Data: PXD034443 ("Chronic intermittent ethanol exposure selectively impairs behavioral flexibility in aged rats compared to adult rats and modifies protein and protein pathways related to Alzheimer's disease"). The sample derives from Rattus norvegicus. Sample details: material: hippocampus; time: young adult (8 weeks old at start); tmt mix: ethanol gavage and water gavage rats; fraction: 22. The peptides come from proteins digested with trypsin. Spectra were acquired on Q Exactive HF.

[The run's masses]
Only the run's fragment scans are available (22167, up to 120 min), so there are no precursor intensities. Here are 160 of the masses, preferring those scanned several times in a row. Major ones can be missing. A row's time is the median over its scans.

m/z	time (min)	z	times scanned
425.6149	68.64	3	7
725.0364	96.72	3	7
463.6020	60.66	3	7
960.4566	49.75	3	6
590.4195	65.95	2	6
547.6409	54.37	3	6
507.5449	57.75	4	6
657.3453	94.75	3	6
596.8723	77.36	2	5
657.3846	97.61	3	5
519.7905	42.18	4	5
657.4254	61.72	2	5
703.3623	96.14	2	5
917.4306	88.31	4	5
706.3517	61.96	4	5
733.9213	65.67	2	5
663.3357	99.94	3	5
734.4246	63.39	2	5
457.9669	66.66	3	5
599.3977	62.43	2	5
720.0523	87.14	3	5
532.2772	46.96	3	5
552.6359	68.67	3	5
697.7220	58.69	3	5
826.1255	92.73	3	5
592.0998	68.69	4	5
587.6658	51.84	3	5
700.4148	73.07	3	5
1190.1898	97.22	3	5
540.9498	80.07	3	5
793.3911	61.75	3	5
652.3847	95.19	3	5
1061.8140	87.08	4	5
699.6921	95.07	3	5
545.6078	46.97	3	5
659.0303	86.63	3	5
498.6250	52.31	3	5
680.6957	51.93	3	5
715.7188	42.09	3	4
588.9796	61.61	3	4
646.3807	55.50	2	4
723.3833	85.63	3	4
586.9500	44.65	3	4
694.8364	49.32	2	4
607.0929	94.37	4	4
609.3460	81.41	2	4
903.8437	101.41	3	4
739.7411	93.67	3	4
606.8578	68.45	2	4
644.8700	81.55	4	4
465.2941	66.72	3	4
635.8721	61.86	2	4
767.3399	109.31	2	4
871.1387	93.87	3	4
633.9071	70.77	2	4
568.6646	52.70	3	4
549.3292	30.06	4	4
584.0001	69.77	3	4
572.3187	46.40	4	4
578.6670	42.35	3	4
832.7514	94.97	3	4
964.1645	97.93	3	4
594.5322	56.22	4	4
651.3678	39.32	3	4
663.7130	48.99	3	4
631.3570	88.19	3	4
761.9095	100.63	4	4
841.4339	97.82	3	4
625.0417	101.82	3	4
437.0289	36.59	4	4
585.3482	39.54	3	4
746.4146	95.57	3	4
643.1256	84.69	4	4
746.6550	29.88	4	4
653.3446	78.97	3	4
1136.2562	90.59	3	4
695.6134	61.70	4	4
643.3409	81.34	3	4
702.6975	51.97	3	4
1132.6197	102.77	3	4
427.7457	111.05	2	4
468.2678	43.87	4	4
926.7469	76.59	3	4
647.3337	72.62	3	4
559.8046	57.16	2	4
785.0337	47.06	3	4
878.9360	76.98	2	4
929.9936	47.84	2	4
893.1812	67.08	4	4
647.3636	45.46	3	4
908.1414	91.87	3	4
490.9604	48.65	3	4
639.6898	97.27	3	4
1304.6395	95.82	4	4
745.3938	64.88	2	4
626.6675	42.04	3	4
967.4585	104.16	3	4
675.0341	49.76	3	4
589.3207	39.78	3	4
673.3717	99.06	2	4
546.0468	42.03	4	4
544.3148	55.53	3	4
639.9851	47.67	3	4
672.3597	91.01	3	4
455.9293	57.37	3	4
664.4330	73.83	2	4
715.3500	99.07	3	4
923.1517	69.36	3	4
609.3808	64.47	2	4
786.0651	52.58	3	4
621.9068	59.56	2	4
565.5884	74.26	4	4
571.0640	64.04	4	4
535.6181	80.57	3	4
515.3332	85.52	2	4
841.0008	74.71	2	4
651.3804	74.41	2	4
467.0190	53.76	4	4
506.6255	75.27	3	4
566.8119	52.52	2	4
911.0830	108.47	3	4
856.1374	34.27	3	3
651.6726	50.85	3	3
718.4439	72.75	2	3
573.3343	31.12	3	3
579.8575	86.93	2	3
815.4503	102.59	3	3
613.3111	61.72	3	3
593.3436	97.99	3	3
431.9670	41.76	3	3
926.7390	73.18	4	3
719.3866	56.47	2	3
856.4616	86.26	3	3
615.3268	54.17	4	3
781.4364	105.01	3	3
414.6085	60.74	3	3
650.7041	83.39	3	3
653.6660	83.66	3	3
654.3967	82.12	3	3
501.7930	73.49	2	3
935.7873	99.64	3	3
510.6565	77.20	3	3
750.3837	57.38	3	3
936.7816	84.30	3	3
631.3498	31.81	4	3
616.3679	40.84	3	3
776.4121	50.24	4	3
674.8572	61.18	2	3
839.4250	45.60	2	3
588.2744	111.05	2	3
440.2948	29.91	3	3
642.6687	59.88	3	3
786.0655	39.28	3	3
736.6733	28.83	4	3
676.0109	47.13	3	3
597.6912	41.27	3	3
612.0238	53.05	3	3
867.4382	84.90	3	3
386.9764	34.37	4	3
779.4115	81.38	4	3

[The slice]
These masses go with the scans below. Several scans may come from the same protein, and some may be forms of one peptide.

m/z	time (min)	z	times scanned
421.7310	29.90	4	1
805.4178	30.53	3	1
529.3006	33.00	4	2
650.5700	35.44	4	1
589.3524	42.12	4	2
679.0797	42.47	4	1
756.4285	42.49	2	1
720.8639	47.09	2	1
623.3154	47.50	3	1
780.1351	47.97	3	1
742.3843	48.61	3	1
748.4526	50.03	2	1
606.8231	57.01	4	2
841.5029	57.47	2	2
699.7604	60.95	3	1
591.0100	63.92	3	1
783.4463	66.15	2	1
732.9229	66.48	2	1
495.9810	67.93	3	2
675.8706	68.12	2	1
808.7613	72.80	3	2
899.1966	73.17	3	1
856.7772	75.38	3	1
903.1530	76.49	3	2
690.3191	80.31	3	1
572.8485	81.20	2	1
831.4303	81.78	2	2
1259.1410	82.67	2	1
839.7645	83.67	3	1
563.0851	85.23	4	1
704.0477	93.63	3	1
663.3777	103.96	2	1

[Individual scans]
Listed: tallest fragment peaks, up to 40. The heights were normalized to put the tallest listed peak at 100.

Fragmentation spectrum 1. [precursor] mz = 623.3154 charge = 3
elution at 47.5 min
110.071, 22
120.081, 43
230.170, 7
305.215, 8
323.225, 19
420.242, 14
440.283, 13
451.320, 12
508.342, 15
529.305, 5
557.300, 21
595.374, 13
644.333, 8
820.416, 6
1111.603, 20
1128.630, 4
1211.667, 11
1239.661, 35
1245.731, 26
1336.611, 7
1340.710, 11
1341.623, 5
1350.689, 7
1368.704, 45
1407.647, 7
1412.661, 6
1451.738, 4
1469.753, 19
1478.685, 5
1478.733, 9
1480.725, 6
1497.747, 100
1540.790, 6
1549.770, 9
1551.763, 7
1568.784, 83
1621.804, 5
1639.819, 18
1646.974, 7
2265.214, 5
Peak identities: -
Likeliest peptide: no reliable match

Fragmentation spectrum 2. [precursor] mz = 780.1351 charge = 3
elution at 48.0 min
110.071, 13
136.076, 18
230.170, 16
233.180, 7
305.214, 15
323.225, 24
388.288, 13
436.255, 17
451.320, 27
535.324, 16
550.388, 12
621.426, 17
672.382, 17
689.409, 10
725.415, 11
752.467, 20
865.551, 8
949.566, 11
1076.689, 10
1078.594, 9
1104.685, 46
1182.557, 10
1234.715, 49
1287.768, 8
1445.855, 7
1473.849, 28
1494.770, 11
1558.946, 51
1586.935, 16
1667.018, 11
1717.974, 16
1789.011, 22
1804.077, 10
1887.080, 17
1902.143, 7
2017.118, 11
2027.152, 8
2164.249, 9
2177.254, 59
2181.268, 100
Peak identities:
- 1558.946: a9
- 1234.715: y9
- 1104.685: b4
- 1473.849: b8
- 451.320: y1
- 1789.011: b11
- 752.467: y4
- 436.255: b1
- 621.426: y3
- 672.382: b3
- 1586.935: b9
- 1717.974: b10
- 535.324: b2
- 305.214: cleaved tag
- 110.071: imm. H
- 550.388: y2
- 1667.018: y10
- 1804.077: y11
- 1076.689: a4
- 865.551: y5
- 1445.855: a8
Likeliest peptide: [+304.2071]-MVHK[+304.2071]PSGQIMAVK[+304.2071], secure
From: mitogen-activated protein kinase kinase (Map2k4, A0ABK0L269)

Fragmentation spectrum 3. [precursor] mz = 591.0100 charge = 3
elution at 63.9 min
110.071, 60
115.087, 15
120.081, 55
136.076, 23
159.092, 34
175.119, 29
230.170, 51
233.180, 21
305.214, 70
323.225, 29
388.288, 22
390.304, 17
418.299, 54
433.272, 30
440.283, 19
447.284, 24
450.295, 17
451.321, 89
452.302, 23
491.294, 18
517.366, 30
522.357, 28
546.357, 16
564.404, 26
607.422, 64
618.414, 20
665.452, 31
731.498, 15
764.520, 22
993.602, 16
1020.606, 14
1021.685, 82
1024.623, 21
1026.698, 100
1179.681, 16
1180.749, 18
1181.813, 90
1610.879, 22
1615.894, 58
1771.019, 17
Peak identities:
- 305.214: cleaved tag
- 607.422: y2
- 159.092: imm. W
- 175.119: y1
- 491.294: b1
- 1771.019: prec
- 1179.681: y7
- 993.602: y6
Likeliest peptide: [+304.2071]-WTWSIADK[+304.2071]R, probable
From: Elongation of very long chain fatty acids protein 4 (Elovl4, A6I1R8)

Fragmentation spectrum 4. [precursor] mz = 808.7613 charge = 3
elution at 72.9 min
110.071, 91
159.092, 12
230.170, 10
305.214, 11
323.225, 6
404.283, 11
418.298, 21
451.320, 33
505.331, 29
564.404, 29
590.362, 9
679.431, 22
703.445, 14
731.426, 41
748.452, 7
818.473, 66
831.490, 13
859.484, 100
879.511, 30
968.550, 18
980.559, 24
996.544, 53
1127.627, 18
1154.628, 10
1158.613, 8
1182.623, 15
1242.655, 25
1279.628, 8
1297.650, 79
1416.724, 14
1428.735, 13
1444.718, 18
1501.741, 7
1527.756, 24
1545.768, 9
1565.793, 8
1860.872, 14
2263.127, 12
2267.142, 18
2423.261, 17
Peak identities:
- 859.484: b5
- 110.071: imm. H
- 1297.650: b8
- 996.544: b6
- 731.426: b4
- 451.320: y1
- 879.511: y5
- 564.404: y2
- 505.331: b2
- 1242.655: y8
- 1527.756: b10-18
- 980.559: y6
- 679.431: y3
- 418.298: b1
- 1444.718: b9
- 968.550: a6
- 1127.627: y7
- 1182.623: b7
- 1860.872: b13
- 1416.724: a9
- 831.490: a5
- 1428.735: y9
- 159.092: imm. W
- 305.214: cleaved tag
- 1154.628: a7
- 1545.768: b10
- 1279.628: b8-18
- 1565.793: y10
Likeliest peptide: [+304.2071]-ISPEQHWDFTAEDLK[+304.2071], secure
From: mitogen-activated protein kinase kinase (Map2k4, A0ABK0L269)

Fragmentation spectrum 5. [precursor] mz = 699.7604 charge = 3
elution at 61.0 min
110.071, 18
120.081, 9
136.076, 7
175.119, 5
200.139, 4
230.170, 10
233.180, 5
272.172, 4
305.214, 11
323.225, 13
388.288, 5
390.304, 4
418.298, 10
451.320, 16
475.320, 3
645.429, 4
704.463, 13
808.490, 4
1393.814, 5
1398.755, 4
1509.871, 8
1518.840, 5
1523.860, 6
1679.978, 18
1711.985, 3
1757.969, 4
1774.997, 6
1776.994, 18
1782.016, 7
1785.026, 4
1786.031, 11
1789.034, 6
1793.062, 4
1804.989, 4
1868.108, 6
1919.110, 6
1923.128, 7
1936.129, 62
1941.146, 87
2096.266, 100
Peak identities:
- 1679.978: y13
- 451.320: y1
- 704.463: y4
- 305.214: cleaved tag
- 418.298: b1
- 1509.871: y11
- 136.076: imm. Y
- 1393.814: b10
- 390.304: a1
- 808.490: b5
- 645.429: b4
- 475.320: b2
Likeliest peptide: [+304.2071]-IGLGYTQSLRPGVK[+304.2071], secure
From: Non-selective voltage-gated ion channel VDAC3 (Vdac3, Q9R1Z0)

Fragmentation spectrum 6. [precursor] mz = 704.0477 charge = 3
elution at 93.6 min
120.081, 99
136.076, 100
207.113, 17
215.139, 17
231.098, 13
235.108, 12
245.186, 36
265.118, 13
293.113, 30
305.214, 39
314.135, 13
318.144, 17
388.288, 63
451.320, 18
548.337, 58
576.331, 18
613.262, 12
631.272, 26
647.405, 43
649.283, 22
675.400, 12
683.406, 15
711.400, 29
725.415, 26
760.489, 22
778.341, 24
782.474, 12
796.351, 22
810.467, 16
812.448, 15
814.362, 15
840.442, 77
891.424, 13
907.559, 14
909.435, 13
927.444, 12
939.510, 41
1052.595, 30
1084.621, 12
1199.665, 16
Peak identities:
- 136.076: imm. Y
- 120.081: imm. F
- 840.442: internal-DK[+304.2071]YE
- 647.405: internal-VDK[+304.2071]
- 305.214: cleaved tag
- 245.186: y2
- 711.400: internal-DK[+304.2071]Y
- 725.415: internal-K[+304.2071]YE
- 649.283: b6-18
- 796.351: b7-18
- 760.489: internal-LVDK[+304.2071]
- 207.113: a2
- 318.144: b3-18
- 810.467: internal-VDK[+304.2071]Y
- 814.362: b7
- 909.435: b8-18
- 927.444: b8
- 235.108: b2
- 1084.621: y6
Likeliest peptide: FSTETTFLVDK[+304.2071]YEIL, probable
From: Coatomer subunit delta (Arcn1, Q66H80)

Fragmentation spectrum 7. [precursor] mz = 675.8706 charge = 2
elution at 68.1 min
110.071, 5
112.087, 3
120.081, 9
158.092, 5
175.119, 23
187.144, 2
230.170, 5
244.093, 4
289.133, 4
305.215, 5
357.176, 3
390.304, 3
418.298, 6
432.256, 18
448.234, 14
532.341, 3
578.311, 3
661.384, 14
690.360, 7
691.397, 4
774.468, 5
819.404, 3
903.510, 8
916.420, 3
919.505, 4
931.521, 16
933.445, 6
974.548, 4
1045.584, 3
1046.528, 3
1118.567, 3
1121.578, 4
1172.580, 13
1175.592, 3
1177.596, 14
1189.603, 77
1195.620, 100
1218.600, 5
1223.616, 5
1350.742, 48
Peak identities:
- 1350.742: prec
- 175.119: y1
- 661.384: b3
- 448.234: y4
- 903.510: b5
- 690.360: y6
- 418.298: b1
- 933.445: y8
- 305.215: cleaved tag
- 158.092: y1-17
- 774.468: b4
- 974.548: b6
- 289.133: y2-17
- 532.341: b2
- 112.087: imm. R-17
- 390.304: a1
- 357.176: internal-NEI
- 916.420: y8-17
- 1045.584: b7
- 819.404: y7
Likeliest peptide: [+304.2071]-LNEIEAAMR, secure
From: [F-actin]-monooxygenase MICAL1 (Mical1, D3ZBP4)

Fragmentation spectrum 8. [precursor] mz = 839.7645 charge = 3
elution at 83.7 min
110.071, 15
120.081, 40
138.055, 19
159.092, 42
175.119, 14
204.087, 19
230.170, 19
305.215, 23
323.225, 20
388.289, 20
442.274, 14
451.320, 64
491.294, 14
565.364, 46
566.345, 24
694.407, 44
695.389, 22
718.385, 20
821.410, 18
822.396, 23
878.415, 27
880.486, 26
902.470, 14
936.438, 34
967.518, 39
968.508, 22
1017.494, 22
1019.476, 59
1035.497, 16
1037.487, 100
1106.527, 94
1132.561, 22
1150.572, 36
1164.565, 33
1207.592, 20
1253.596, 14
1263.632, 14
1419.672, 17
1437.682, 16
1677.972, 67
Peak identities:
- 1037.487: b6
- 451.320: y1
- 1019.476: b6-18
- 565.364: y2
- 694.407: y3
- 159.092: imm. W
- 967.518: y5
- 1150.572: b7
- 936.438: b5
- 880.486: y4
- 305.215: cleaved tag
- 1132.561: b7-18
- 1207.592: b8
- 821.410: b4
- 1419.672: b10-18
- 1437.682: b10
- 491.294: b1
Likeliest peptide: [+304.2071]-WNTDN[+0.9840]TLGTEISWENK[+304.2071], uncertain or [+304.2071]-WN[+0.9840]TDNTLGTEISWENK[+304.2071], uncertain
From: Non-selective voltage-gated ion channel VDAC3 (Vdac3, Q9R1Z0)

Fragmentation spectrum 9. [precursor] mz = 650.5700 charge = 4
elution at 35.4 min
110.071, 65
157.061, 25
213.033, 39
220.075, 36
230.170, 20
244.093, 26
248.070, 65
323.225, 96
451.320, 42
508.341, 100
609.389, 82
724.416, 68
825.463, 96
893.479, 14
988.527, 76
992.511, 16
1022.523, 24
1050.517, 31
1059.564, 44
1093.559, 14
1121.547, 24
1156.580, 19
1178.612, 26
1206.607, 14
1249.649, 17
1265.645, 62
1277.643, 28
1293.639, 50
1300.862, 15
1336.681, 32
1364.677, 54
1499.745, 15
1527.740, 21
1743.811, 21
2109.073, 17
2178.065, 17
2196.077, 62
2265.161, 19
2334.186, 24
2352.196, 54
Peak identities:
- 508.341: y2
- 825.463: y5
- 609.389: y3
- 988.527: y6
- 724.416: y4
- 110.071: imm. H
- 1059.564: y7
- 451.320: y1
- 1178.612: y8-18
Likeliest peptide: [+304.2071]-SC[+57.0215]SGVEFSTSGHAYTDTGK[+304.2071], probable
From: Non-selective voltage-gated ion channel VDAC3 (Vdac3, Q9R1Z0)

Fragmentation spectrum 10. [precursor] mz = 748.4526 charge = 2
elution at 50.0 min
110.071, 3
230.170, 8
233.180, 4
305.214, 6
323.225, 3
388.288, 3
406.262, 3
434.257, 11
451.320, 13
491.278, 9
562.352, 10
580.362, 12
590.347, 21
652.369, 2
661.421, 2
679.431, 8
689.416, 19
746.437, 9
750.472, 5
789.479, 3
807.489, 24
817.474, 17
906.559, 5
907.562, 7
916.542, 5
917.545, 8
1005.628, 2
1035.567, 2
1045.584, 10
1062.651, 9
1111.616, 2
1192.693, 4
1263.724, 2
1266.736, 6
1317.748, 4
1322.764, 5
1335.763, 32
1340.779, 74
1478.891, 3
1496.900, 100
Peak identities:
- 807.489: y5
- 590.347: b3
- 689.416: b4
- 817.474: b6
- 451.320: y1
- 580.362: y2
- 434.257: b1
- 562.352: a3
- 1045.584: b8
- 746.437: b5
- 1062.651: y8
- 491.278: b2
- 679.431: y3
- 305.214: cleaved tag
- 906.559: y6
- 750.472: y4
- 916.542: b7
- 789.479: y5-18
- 406.262: a1
- 661.421: y3-18
- 1005.628: y7
Likeliest peptide: [+304.2071]-EGVVGAVEK[+304.2071], secure
From: Gamma-synuclein (Sncg, Q63544)

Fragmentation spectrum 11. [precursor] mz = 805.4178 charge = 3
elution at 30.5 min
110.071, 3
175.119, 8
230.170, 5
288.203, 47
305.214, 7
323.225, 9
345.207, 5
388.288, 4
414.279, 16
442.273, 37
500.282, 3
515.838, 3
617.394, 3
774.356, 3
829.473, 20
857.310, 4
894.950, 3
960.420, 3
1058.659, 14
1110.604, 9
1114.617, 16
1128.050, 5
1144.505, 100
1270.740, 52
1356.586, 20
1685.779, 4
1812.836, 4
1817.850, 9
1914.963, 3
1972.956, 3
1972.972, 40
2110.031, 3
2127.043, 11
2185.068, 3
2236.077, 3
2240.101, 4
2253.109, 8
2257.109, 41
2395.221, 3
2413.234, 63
Peak identities:
- 1144.505: y10
- 1270.740: b6
- 288.203: y2
- 1972.972: y15
- 442.273: b1
- 829.473: internal-PSK[+304.2071]PD
- 1356.586: y12
- 414.279: a1
- 1058.659: b4
- 2127.043: b14
- 175.119: y1
- 305.214: cleaved tag
- 2110.031: b14-17
- 110.071: imm. H
- 894.950: y13^2
- 617.394: internal-PSK[+304.2071]
- 774.356: y6
- 500.282: y4
- 1914.963: b12
- 960.420: y8
Likeliest peptide: [+304.2071]-HPSK[+304.2071]PDPSGEC[+57.0215]NPDLR, secure
From: RB binding protein 4, chromatin remodeling factor (Rbbp7, A0A8I6AQI0)

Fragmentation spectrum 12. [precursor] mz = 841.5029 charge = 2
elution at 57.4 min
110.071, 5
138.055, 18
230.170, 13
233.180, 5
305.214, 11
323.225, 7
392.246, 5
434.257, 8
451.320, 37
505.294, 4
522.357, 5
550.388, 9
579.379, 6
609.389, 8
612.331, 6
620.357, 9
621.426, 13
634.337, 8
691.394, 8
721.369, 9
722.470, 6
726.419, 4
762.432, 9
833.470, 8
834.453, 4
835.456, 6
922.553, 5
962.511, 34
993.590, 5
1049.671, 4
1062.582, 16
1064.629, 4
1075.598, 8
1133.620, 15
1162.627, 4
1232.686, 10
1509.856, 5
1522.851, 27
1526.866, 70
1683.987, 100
Peak identities:
- 451.320: y1
- 962.511: b6
- 621.426: y3
- 305.214: cleaved tag
- 721.369: b4
- 550.388: y2
- 434.257: b1
- 634.337: b3
- 505.294: b2
- 834.453: b5
Likeliest peptide: [+304.2071]-EAESLQVAVK[+304.2071], secure
From: Rho guanine nucleotide exchange factor 28 (Arhgef28, P0C6P5)

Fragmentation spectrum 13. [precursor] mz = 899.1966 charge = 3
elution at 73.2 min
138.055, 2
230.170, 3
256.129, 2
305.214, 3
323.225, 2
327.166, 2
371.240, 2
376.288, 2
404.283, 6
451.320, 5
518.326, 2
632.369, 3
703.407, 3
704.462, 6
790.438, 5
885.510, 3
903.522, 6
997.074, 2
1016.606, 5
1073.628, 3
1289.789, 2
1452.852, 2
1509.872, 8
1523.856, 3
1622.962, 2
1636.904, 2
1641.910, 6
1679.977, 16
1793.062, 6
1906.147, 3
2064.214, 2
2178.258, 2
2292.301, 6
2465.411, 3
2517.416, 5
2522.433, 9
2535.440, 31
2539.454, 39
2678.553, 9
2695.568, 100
Against scan 5, this peptide measures about 598.31 Da heavier. Shared peaks include that scan's y1, y4, y11 and y13. Shifted by that mass: that scan's b1 to 1016.606 (b7 here), b2 to 1073.628 (b8 here).
Peak identities:
- 2695.568: prec
- 1679.977: y13
- 1509.872: y11
- 1793.062: y14
- 704.462: y4
- 404.283: b1
- 2292.301: y19
- 903.522: b6
- 790.438: b5
- 1016.606: b7
- 451.320: y1
- 703.407: b4
- 305.214: cleaved tag
- 1906.147: y15
- 1073.628: b8
- 885.510: b6-18
- 632.369: b3
- 1289.789: y9
- 2064.214: y17
- 1622.962: y12
- 2178.258: y18
- 1452.852: y10
- 376.288: a1
- 518.326: b2
Likeliest peptide: [+304.2071]-VNNASLIGLGYTQSLRPGVK[+304.2071], secure
From: Non-selective voltage-gated ion channel VDAC3 (Vdac3, Q9R1Z0)

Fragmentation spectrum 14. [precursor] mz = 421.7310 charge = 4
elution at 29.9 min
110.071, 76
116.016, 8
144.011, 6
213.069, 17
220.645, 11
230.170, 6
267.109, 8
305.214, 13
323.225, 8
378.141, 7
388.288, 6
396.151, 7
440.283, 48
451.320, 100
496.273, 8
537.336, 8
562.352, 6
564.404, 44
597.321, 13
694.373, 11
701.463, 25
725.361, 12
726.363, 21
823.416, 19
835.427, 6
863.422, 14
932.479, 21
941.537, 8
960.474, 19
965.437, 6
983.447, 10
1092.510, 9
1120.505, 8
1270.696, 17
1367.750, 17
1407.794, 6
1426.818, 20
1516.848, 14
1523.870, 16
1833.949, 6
Peak identities:
- 451.320: y1
- 110.071: imm. H
- 564.404: y2
- 701.463: y3
- 305.214: cleaved tag
- 725.361: b3
- 983.447: b5
- 1092.510: a6
- 267.109: internal-EH
- 1120.505: b6
- 941.537: y5-18
- 396.151: internal-EEH
- 378.141: internal-EEH-18
- 965.437: b5-18
Likeliest peptide: [+304.2071]-C[+57.0215]PYEEHIK[+304.2071], secure
From: Albumin (Alb, P02770)

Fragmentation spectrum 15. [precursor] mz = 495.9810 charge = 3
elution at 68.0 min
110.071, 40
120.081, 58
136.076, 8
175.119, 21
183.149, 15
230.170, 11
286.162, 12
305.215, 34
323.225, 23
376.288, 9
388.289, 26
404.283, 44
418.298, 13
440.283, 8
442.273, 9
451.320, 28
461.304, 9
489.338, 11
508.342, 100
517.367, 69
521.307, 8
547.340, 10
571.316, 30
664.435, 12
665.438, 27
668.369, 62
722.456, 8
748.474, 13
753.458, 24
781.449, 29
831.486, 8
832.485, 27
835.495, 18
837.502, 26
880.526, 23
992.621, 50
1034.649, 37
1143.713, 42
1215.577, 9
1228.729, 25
Peak identities:
- 508.342: y2
- 517.367: b2
- 120.081: imm. F
- 404.283: b1
- 305.215: cleaved tag
- 451.320: y1
- 664.435: b3
- 376.288: a1
Likeliest peptide: [+304.2071]-VIFTGGVGK[+304.2071], secure
From: Choline/ethanolaminephosphotransferase 1 (Cept1, Q6AXM5)

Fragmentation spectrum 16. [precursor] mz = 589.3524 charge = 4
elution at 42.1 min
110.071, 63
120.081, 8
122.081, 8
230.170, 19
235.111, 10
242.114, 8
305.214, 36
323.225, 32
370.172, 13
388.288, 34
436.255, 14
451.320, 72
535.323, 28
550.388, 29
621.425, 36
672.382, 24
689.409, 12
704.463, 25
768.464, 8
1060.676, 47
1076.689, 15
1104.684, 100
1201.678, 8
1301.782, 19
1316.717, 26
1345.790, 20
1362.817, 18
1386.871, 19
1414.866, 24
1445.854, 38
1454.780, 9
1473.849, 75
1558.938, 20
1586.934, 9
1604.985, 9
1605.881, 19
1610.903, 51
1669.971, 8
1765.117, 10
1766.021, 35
Relative to scan 2, the neutral mass is about 16.00 Da heavier. The peaks in common include that scan's b2, b3, b4, b8, b9, y1, y2 and y3. Shifted by that mass: that scan's y4 to 768.464.
Peak identities:
- 1104.684: b4
- 1473.849: b8
- 451.320: y1
- 110.071: imm. H
- 1445.854: a8
- 621.425: y3
- 305.214: cleaved tag
- 550.388: y2
- 535.323: b2
- 704.463: y4-64
- 672.382: b3
- 1558.938: a9
- 1345.790: b7
- 1076.689: a4
- 436.255: b1
- 370.172: internal-PSGQ
- 1586.934: b9
- 1669.971: b10-64
- 242.114: internal-PSG
- 768.464: y4
Likeliest peptide: [+304.2071]-MVHK[+304.2071]PSGQIM[+15.9949]AVK[+304.2071], secure
From: mitogen-activated protein kinase kinase (Map2k4, A0ABK0L269)

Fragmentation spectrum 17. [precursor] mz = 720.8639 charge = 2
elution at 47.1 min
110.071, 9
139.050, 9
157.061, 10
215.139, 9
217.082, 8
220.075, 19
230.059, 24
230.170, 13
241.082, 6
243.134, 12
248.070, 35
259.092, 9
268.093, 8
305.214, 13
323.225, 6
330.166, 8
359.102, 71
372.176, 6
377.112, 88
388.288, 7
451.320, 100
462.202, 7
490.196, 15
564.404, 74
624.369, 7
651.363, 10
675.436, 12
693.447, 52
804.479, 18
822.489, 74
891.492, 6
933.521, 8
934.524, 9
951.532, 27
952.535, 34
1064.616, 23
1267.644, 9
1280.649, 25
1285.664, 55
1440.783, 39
Peak identities:
- 451.320: y1
- 377.112: b3
- 822.489: y4
- 564.404: y2
- 359.102: b3-18
- 693.447: y3
- 248.070: b2
- 951.532: y5
- 230.059: b2-18
- 1064.616: y6
- 220.075: a2
- 804.479: y4-18
- 490.196: b4
- 305.214: cleaved tag
- 243.134: internal-EL
- 675.436: y3-18
- 934.524: y5-18 isotope
- 259.092: internal-EE
- 215.139: internal-EL-28
- 217.082: internal-SE
- 933.521: y5-18
- 330.166: internal-SEL
- 462.202: a4
- 372.176: internal-ELE
- 241.082: internal-EE-18
Likeliest peptide: C[+57.0215]SELEEELK[+304.2071], secure
From: RCG62531, isoform CRA_d (rCG_62531, A6J6J9)

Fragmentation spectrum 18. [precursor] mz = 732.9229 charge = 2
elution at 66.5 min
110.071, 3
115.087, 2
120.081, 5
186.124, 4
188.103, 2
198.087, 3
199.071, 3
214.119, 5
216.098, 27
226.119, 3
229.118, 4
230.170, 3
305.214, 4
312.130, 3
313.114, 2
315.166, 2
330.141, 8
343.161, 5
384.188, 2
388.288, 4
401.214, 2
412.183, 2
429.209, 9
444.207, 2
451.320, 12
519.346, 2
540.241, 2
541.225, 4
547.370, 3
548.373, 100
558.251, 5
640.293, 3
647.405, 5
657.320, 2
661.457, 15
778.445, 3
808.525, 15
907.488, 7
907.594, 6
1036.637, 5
Peak identities:
- 548.373: y2
- 216.098: b2
- 808.525: y4
- 661.457: y3
- 451.320: y1
- 429.209: b4
- 330.141: b3
- 907.594: y5
- 558.251: b5
- 120.081: imm. F
- 1036.637: y6
- 343.161: internal-NVE
- 214.119: internal-NV
- 541.225: b5-17
- 186.124: internal-NV-28
- 305.214: cleaved tag
- 229.118: internal-VE
- 640.293: b6-17
- 312.130: b3-18
- 198.087: b2-18
- 199.071: b2-17
- 401.214: a4
- 412.183: b4-17
- 313.114: b3-17
- 657.320: b6
- 188.103: a2
- 315.166: internal-TNV
- 540.241: b5-18
- 444.207: internal-TNVE
Likeliest peptide: NTNVEVFLPK[+304.2071], secure
From: Serpin family B member 9 (Serpinb9, A0A8I6A0T8)

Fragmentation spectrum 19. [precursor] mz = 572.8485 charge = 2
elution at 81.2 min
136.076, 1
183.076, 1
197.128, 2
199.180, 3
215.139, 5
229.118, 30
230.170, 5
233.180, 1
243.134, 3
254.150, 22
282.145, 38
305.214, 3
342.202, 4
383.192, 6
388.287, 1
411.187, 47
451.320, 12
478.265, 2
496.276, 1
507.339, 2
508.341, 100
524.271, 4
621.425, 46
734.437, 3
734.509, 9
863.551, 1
Peak identities:
- 282.145: b3-18
- 451.320: y1
- 215.139: a2
- 243.134: b2
- 305.214: cleaved tag
- 478.265: b5-18
- 496.276: b5
Likeliest peptide: [+42.0106]-SLGPVTPK[+304.2071], uncertain
From: RCG62056, isoform CRA_b (rCG_62056, A6H9V0), if the peptide is right

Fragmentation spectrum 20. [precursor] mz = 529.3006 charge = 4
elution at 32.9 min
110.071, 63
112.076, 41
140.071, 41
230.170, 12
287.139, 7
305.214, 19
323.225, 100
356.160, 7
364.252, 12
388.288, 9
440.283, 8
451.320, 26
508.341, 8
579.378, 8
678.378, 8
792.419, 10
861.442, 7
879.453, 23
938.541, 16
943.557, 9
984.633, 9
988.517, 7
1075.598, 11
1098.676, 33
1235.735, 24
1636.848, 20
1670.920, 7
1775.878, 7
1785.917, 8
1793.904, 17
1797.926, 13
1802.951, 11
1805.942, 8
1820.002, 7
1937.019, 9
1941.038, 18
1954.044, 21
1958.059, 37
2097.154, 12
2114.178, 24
Peak identities: -
Likeliest peptide: none found

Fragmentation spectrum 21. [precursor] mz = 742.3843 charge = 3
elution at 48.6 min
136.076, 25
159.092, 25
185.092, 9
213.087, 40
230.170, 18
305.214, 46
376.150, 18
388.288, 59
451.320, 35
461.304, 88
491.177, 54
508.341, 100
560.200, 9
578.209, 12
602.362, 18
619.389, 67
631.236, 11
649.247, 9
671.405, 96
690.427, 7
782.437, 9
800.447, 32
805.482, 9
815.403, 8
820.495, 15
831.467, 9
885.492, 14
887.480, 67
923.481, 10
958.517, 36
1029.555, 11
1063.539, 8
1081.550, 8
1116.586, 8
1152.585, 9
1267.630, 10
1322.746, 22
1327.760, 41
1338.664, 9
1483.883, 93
Peak identities:
- 508.341: y2
- 671.405: y3
- 619.389: b2
- 887.480: y5
- 491.177: internal-PDYD
- 305.214: cleaved tag
- 213.087: internal-PD
- 958.517: y6
- 451.320: y1
- 800.447: y4
- 159.092: imm. W
- 136.076: imm. Y
- 376.150: internal-PDY
- 602.362: b2-17
- 578.209: internal-PDYDS
- 1029.555: y7
- 1267.630: b8
- 185.092: internal-PD-28
- 782.437: y4-18
- 1338.664: b9
- 831.467: b4
- 649.247: internal-PDYDSA
- 1116.586: y8
Likeliest peptide: WK[+304.2071]PDYDSAASEYGK[+304.2071], secure
From: Gamma-soluble NSF attachment protein (Napg, A6IXL2)

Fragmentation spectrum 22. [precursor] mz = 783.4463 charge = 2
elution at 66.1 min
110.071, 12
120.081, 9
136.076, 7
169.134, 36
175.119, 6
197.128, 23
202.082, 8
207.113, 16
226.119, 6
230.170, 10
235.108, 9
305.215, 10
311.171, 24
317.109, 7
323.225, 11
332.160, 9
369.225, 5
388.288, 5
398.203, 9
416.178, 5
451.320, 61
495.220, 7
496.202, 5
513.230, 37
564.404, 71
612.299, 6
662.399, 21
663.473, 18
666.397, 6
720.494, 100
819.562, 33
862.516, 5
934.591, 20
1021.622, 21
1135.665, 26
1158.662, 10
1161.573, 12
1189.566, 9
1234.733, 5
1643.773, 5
Peak identities:
- 720.494: y4
- 564.404: y2
- 451.320: y1
- 513.230: internal-PVNSD
- 169.134: internal-PV-28
- 819.562: y5
- 1135.665: y8
- 311.171: internal-PVN
- 197.128: internal-PV
- 1021.622: y7
- 934.591: y6
- 663.473: y3
- 207.113: a2
- 305.215: cleaved tag
- 332.160: b3
- 120.081: imm. F
- 235.108: b2
- 398.203: internal-PVNS
- 202.082: internal-NS
- 317.109: internal-NSD
- 612.299: internal-PVNSDV
- 666.397: y10^2
- 416.178: internal-VNSD
- 1234.733: y9
Likeliest peptide: SFPVNSDVGVLK[+304.2071], secure
From: Coatomer subunit delta (Arcn1, Q66H80)

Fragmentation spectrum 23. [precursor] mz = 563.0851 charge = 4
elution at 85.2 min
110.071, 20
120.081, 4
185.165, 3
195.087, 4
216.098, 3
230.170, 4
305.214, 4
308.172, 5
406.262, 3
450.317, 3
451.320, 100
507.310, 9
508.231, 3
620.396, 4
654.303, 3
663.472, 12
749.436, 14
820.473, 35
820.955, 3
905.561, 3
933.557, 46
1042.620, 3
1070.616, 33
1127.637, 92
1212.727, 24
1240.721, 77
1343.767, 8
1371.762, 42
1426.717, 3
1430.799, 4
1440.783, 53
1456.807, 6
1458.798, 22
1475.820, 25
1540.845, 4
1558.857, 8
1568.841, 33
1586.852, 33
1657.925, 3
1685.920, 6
Peak identities:
- 451.320: y1
- 1127.637: b8
- 1240.721: b9
- 1440.783: b11-18
- 933.557: b6
- 1371.762: b10
- 820.473: b5
- 1568.841: b12-18
- 1070.616: b7
- 1586.852: b12
- 1212.727: a9
- 1458.798: b11
- 110.071: imm. H
- 749.436: b4
- 663.472: y3
- 507.310: b2
- 1558.857: a12
- 1343.767: a10
- 1685.920: b13
- 308.172: internal-IHG
- 620.396: b3
- 1430.799: a11
- 195.087: internal-HG
- 305.214: cleaved tag
- 905.561: a6
- 1042.620: a7
- 1657.925: a13
- 216.098: internal-SQ
- 406.262: b1
Likeliest peptide: [+304.2071]-TTIEAIHGLMSQVIK[+304.2071], secure
From: COP9 signalosome complex subunit 5 (Cops5, F7EUU4)

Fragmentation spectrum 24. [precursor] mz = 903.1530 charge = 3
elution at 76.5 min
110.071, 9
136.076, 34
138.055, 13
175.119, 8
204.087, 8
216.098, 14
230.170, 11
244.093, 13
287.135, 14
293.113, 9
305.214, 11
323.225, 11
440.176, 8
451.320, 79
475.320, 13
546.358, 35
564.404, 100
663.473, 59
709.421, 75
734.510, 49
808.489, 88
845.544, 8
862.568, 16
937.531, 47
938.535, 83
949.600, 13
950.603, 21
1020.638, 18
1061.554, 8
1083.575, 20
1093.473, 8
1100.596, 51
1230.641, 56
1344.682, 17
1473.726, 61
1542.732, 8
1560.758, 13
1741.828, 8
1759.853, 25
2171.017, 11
Peak identities:
- 564.404: y2
- 808.489: b5
- 451.320: y1
- 709.421: b4
- 663.473: y3
- 1100.596: b7
- 734.510: y4
- 937.531: b6
- 546.358: b3
- 136.076: imm. Y
- 1020.638: y7
- 862.568: y5
- 216.098: internal-SQ
- 287.135: internal-SQA
- 244.093: internal-EN
- 949.600: y6
- 475.320: b2
- 305.214: cleaved tag
- 293.113: internal-EY
- 1741.828: b13-17
- 1542.732: b11-17
- 845.544: y5-17
Likeliest peptide: [+304.2071]-GLAYVEYENESQASQAVLK[+304.2071], secure
From: Spliceosome associated factor 3, U4/U6 recycling protein (Sart3, D3ZAS8)

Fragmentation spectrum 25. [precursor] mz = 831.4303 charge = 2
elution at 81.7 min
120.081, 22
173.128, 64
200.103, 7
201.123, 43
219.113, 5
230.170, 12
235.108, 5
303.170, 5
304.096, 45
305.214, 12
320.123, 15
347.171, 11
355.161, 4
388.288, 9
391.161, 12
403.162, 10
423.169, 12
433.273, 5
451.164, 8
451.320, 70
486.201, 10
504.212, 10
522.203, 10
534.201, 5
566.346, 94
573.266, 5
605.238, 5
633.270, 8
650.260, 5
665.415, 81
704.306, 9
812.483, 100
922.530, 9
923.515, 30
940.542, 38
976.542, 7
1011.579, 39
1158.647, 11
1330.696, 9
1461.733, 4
Peak identities:
- 812.483: y4
- 566.346: y2
- 665.415: y3
- 451.320: y1
- 173.128: a2
- 304.096: internal-MGD
- 201.123: b2
- 1011.579: y6
- 940.542: y5
- 923.515: y5-17
- 120.081: imm. F
- 320.123: internal-GDF
- 391.161: internal-GDFA
- 305.214: cleaved tag
- 1158.647: y7
- 347.171: internal-FAQ
- 486.201: b5-18
- 504.212: b5
- 403.162: internal-VMGD
- 922.530: y5-18
- 1330.696: y9
- 704.306: b7-18
- 633.270: b6-18
- 451.164: internal-MGDF
- 200.103: internal-AQ
- 219.113: internal-FA
- 1461.733: y10
Likeliest peptide: TVMGDFAQFVDK[+304.2071], secure
From: Albumin (Alb, P02770)

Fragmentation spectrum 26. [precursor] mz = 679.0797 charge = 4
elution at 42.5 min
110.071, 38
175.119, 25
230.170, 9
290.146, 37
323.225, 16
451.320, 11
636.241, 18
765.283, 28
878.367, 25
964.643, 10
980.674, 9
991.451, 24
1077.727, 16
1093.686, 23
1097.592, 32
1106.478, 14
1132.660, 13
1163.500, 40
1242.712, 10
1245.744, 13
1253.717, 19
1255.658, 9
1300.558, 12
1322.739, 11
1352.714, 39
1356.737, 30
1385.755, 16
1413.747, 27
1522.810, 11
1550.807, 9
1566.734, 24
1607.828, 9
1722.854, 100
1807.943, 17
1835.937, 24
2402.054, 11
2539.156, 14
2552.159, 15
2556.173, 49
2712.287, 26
Peak identities:
- 1722.854: b9
- 1163.500: y10
- 110.071: imm. H
- 290.146: y2
- 765.283: y6
- 1413.747: b6
- 878.367: y7
- 175.119: y1
- 991.451: y8
- 1835.937: b10
- 1093.686: b4
- 1253.717: b5
- 636.241: y5
- 1807.943: a10
- 1385.755: a6
- 1106.478: y9
- 1300.558: y11
- 1522.810: a7
- 964.643: b3
- 1607.828: b8
- 1550.807: b7
Likeliest peptide: [+304.2071]-INK[+304.2071]EC[+57.0215]C[+57.0215]HGDLLEC[+57.0215]ADDR, secure
From: Albumin (Alb, P02770)

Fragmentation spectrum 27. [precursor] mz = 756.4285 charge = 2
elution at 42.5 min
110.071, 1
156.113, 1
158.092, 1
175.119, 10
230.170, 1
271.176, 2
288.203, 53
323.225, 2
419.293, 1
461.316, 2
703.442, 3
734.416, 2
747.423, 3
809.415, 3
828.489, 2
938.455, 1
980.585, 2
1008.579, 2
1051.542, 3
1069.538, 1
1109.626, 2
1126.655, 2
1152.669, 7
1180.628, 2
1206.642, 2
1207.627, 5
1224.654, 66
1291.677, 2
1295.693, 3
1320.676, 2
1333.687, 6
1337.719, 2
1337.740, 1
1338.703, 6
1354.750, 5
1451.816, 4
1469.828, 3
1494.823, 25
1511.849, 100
Peak identities:
- 1511.849: prec
- 1224.654: b8
- 288.203: y2
- 175.119: y1
- 1207.627: b8-17
- 1051.542: y9
- 747.423: prec-18^2
- 809.415: y7
- 703.442: b3
- 271.176: y2-17
- 828.489: b5-17
- 461.316: b1
- 1008.579: b6
- 1109.626: b7
- 1206.642: b8-18
- 980.585: a6
- 158.092: y1-17
- 1337.740: b9
- 938.455: y8
Likeliest peptide: [+304.2071]-RLEAAYTDLR, secure
From: Tubulin-specific chaperone A (Tbca, Q6PEC1)

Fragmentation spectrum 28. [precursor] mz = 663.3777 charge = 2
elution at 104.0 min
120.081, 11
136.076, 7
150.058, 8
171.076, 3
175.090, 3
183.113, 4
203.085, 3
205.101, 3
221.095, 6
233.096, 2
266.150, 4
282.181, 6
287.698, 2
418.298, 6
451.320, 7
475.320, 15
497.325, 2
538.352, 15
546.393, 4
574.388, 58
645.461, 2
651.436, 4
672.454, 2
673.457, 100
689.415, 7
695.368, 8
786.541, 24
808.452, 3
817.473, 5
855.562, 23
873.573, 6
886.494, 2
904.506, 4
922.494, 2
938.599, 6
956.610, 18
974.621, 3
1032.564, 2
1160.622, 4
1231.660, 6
Peak identities:
- 673.457: b4
- 574.388: b3
- 786.541: b5
- 855.562: b6-18
- 956.610: b7-18
- 475.320: b2
- 150.058: y1
- 221.095: y2
- 418.298: b1
- 873.573: b6
- 546.393: a3
- 974.621: b7
- 205.101: internal-TM-28
- 203.085: y2-18
- 233.096: internal-TM
- 645.461: a4
Likeliest peptide: [+304.2071]-IGVVLSTMAM, secure
From: Noelin (Olfm1, Q62609)

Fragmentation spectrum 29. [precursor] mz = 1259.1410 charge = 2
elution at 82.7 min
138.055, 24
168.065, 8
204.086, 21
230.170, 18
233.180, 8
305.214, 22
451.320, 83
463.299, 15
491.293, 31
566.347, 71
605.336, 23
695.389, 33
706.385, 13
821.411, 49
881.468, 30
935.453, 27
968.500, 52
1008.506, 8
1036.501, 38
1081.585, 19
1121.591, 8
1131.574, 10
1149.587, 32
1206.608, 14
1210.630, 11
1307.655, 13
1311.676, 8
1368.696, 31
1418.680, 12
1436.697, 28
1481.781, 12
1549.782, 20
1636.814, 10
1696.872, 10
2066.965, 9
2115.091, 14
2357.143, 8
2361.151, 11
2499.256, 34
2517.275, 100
Peak identities:
- 2517.275: prec
- 451.320: y1
- 566.347: y2
- 968.500: y5
- 821.411: b4
- 1036.501: b6
- 695.389: y3
- 1149.587: b7
- 491.293: b1
- 1368.696: y9
- 881.468: y4
- 1436.697: b10
- 935.453: b5
- 605.336: b2
- 305.214: cleaved tag
- 1549.782: b11
- 1081.585: y6
- 463.299: a1
- 1206.608: b8
- 1307.655: b9
- 706.385: b3
- 1481.781: y10
- 1418.680: b10-18
- 1210.630: y7
- 1131.574: b7-18
- 1636.814: b12
- 1696.872: y12
- 2066.965: b15
- 1311.676: y8
- 1121.591: a7
- 1008.506: a6
Likeliest peptide: [+304.2071]-WNTDNTLGTEISWEN[+0.9840]K[+304.2071], secure
From: Non-selective voltage-gated ion channel VDAC3 (Vdac3, Q9R1Z0)

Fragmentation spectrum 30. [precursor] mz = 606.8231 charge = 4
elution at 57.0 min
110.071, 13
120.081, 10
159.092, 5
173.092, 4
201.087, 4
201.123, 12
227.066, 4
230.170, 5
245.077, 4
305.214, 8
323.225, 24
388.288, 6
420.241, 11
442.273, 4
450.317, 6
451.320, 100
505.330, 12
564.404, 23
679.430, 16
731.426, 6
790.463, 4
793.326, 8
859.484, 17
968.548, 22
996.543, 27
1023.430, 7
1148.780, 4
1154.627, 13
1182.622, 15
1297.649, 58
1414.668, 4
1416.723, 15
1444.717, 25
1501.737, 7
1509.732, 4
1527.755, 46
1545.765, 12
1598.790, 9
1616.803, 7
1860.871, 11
Same neutral mass as scan 4, in a different charge state, but 16 min earlier. Recurring here: scan 4's b7, b8, b9, b10, b13, y1, y2 and y3.
Peak identities:
- 451.320: y1
- 1297.649: b8
- 1527.755: b10-18
- 996.543: b6
- 1444.717: b9
- 564.404: y2
- 968.548: a6
- 859.484: b5
- 679.430: y3
- 1182.622: b7
- 1416.723: a9
- 110.071: imm. H
- 1154.627: a7
- 505.330: b2
- 1545.765: b10
- 1860.871: b13
- 120.081: imm. F
- 1598.790: b11-18
- 793.326: internal-PEQHWD
- 305.214: cleaved tag
- 1616.803: b11
- 731.426: b4
- 159.092: imm. W
- 227.066: internal-ED-18
- 173.092: internal-TA
- 245.077: internal-ED
- 201.087: internal-AE
- 790.463: y4-18
Likeliest peptide: [+304.2071]-ISPEQHWDFTAEDLK[+304.2071], secure
From: mitogen-activated protein kinase kinase (Map2k4, A0ABK0L269)

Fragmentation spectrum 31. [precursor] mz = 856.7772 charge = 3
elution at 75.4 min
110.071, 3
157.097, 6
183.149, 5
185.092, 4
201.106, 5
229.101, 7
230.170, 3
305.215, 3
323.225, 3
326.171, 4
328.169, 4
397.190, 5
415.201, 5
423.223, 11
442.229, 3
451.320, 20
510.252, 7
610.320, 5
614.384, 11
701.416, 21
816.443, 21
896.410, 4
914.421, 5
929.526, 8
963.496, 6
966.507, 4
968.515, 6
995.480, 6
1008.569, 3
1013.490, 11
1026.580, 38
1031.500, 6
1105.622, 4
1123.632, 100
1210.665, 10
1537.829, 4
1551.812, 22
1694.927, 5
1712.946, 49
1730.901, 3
Peak identities:
- 1123.632: y7
- 1026.580: y6
- 701.416: y3
- 816.443: y4
- 451.320: y1
- 614.384: y2
- 423.223: internal-PPLD
- 1013.490: b12-18
- 1210.665: y8
- 929.526: y5
- 229.101: internal-PM
- 510.252: internal-PPLDS
- 1031.500: b12
- 157.097: internal-SP-28
- 201.106: internal-PM-28
- 914.421: b11-18
- 415.201: internal-SVPM
- 1105.622: y7-18
- 326.171: internal-PLD
- 328.169: internal-VPM
- 185.092: internal-SP
- 1537.829: y11
- 1008.569: y6-18
- 305.215: cleaved tag
- 442.229: internal-PVSGT
Likeliest peptide: TSAGSPVSGTSVPMVSPPLDSYK[+304.2071], probable
From: Oxysterol-binding protein (Osbp2, D3ZHG4)

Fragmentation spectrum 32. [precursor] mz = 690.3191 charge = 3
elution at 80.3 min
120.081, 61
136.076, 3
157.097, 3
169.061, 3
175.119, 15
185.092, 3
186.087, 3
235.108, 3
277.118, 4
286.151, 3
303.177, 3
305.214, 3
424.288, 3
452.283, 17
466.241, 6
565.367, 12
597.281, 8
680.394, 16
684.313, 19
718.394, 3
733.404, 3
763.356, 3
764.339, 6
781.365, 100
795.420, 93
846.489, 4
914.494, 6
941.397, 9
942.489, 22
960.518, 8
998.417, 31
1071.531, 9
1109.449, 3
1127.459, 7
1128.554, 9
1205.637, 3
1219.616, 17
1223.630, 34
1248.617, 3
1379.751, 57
Peak identities:
- 781.365: y6
- 795.420: b4
- 120.081: imm. F
- 998.417: y8
- 942.489: b5
- 684.313: y5
- 452.283: b1
- 680.394: b3
- 175.119: y1
- 565.367: b2
- 1128.554: b7
- 941.397: y7
- 1071.531: b6
- 597.281: y4
- 1127.459: y9
- 914.494: a5
- 466.241: y3
- 764.339: y6-17
- 277.118: internal-FE
- 185.092: internal-PS
- 305.214: cleaved tag
- 424.288: a1
- 286.151: y2-17
- 763.356: y6-18
- 136.076: imm. Y
- 303.177: y2
- 157.097: internal-PS-28
- 1109.449: y9-18
Likeliest peptide: [+304.2071]-FLDDFEGC[+57.0215]PSMYQR, secure
From: Gamma-glutamylaminecyclotransferase (Ggact, Q4KM86)

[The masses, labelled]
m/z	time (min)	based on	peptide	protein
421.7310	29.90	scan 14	[+304.2071]-C[+57.0215]PYEEHIK[+304.2071]	Alb
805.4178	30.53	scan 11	[+304.2071]-HPSK[+304.2071]PDPSGEC[+57.0215]NPDLR	Rbbp7
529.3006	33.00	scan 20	unassigned	-
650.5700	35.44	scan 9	[+304.2071]-SC[+57.0215]SGVEFSTSGHAYTDTGK[+304.2071]	Vdac3
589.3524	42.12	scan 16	[+304.2071]-MVHK[+304.2071]PSGQIM[+15.9949]AVK[+304.2071]	Map2k4
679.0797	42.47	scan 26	[+304.2071]-INK[+304.2071]EC[+57.0215]C[+57.0215]HGDLLEC[+57.0215]ADDR	Alb
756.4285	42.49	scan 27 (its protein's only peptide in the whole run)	[+304.2071]-RLEAAYTDLR	Tbca (rests on one peptide)
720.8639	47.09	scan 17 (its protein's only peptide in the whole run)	C[+57.0215]SELEEELK[+304.2071]	RCG62531, isoform CRA_d (A6J6J9) (rests on one peptide)
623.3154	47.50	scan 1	unassigned	-
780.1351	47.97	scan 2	[+304.2071]-MVHK[+304.2071]PSGQIMAVK[+304.2071]	Map2k4
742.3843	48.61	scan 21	WK[+304.2071]PDYDSAASEYGK[+304.2071]	Napg
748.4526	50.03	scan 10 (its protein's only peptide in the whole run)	[+304.2071]-EGVVGAVEK[+304.2071]	Sncg (rests on one peptide)
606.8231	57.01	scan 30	[+304.2071]-ISPEQHWDFTAEDLK[+304.2071]	Map2k4
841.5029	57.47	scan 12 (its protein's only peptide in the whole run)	[+304.2071]-EAESLQVAVK[+304.2071]	Arhgef28 (rests on one peptide)
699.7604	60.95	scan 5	[+304.2071]-IGLGYTQSLRPGVK[+304.2071]	Vdac3
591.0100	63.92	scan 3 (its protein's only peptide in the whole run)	[+304.2071]-WTWSIADK[+304.2071]R	Elovl4 (rests on one peptide)
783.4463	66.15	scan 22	SFPVNSDVGVLK[+304.2071]	Arcn1
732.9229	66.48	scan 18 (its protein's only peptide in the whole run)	NTNVEVFLPK[+304.2071]	Serpinb9 (rests on one peptide)
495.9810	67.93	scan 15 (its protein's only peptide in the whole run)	[+304.2071]-VIFTGGVGK[+304.2071]	Cept1 (rests on one peptide)
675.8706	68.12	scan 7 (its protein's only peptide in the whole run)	[+304.2071]-LNEIEAAMR	Mical1 (rests on one peptide)
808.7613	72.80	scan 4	[+304.2071]-ISPEQHWDFTAEDLK[+304.2071]	Map2k4
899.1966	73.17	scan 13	[+304.2071]-VNNASLIGLGYTQSLRPGVK[+304.2071]	Vdac3
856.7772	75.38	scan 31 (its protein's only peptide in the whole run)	TSAGSPVSGTSVPMVSPPLDSYK[+304.2071]	Osbp2 (rests on one peptide)
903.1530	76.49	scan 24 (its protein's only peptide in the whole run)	[+304.2071]-GLAYVEYENESQASQAVLK[+304.2071]	Sart3 (rests on one peptide)
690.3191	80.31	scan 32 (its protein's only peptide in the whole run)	[+304.2071]-FLDDFEGC[+57.0215]PSMYQR	Ggact (rests on one peptide)
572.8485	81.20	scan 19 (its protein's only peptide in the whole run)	[+42.0106]-SLGPVTPK[+304.2071] (uncertain)	RCG62056, isoform CRA_b (A6H9V0), if the peptide is right (rests on one peptide)
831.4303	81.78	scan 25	TVMGDFAQFVDK[+304.2071]	Alb
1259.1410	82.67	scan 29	[+304.2071]-WNTDNTLGTEISWEN[+0.9840]K[+304.2071]	Vdac3
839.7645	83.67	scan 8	[+304.2071]-WNTDN[+0.9840]TLGTEISWENK[+304.2071] (site uncertain)	Vdac3
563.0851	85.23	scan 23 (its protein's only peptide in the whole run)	[+304.2071]-TTIEAIHGLMSQVIK[+304.2071]	Cops5 (rests on one peptide)
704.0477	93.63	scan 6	FSTETTFLVDK[+304.2071]YEIL	Arcn1
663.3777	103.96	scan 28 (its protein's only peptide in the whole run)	[+304.2071]-IGVVLSTMAM	Olfm1 (rests on one peptide)

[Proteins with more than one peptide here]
- Scans 2, 4, 16 and 30: 2 peptides of mitogen-activated protein kinase kinase (Map2k4, A0ABK0L269). These scans cover residues 125-139 and 155-167 of its 435 residues.
- Scans 5, 8, 9, 13 and 29: 4 peptides of Non-selective voltage-gated ion channel VDAC3 (Vdac3, Q9R1Z0). These scans cover residues 35-53, 75-90 and 237-256 of its 283 residues.
- Scans 6 and 22: 2 peptides of Coatomer subunit delta (Arcn1, Q66H80). These scans cover residues 352-363 and 497-511 of its 511 residues.
- Scans 14, 25 and 26: 3 peptides of Albumin (Alb, P02770). These scans cover residues 58-65, 265-281 and 570-581 of its 608 residues.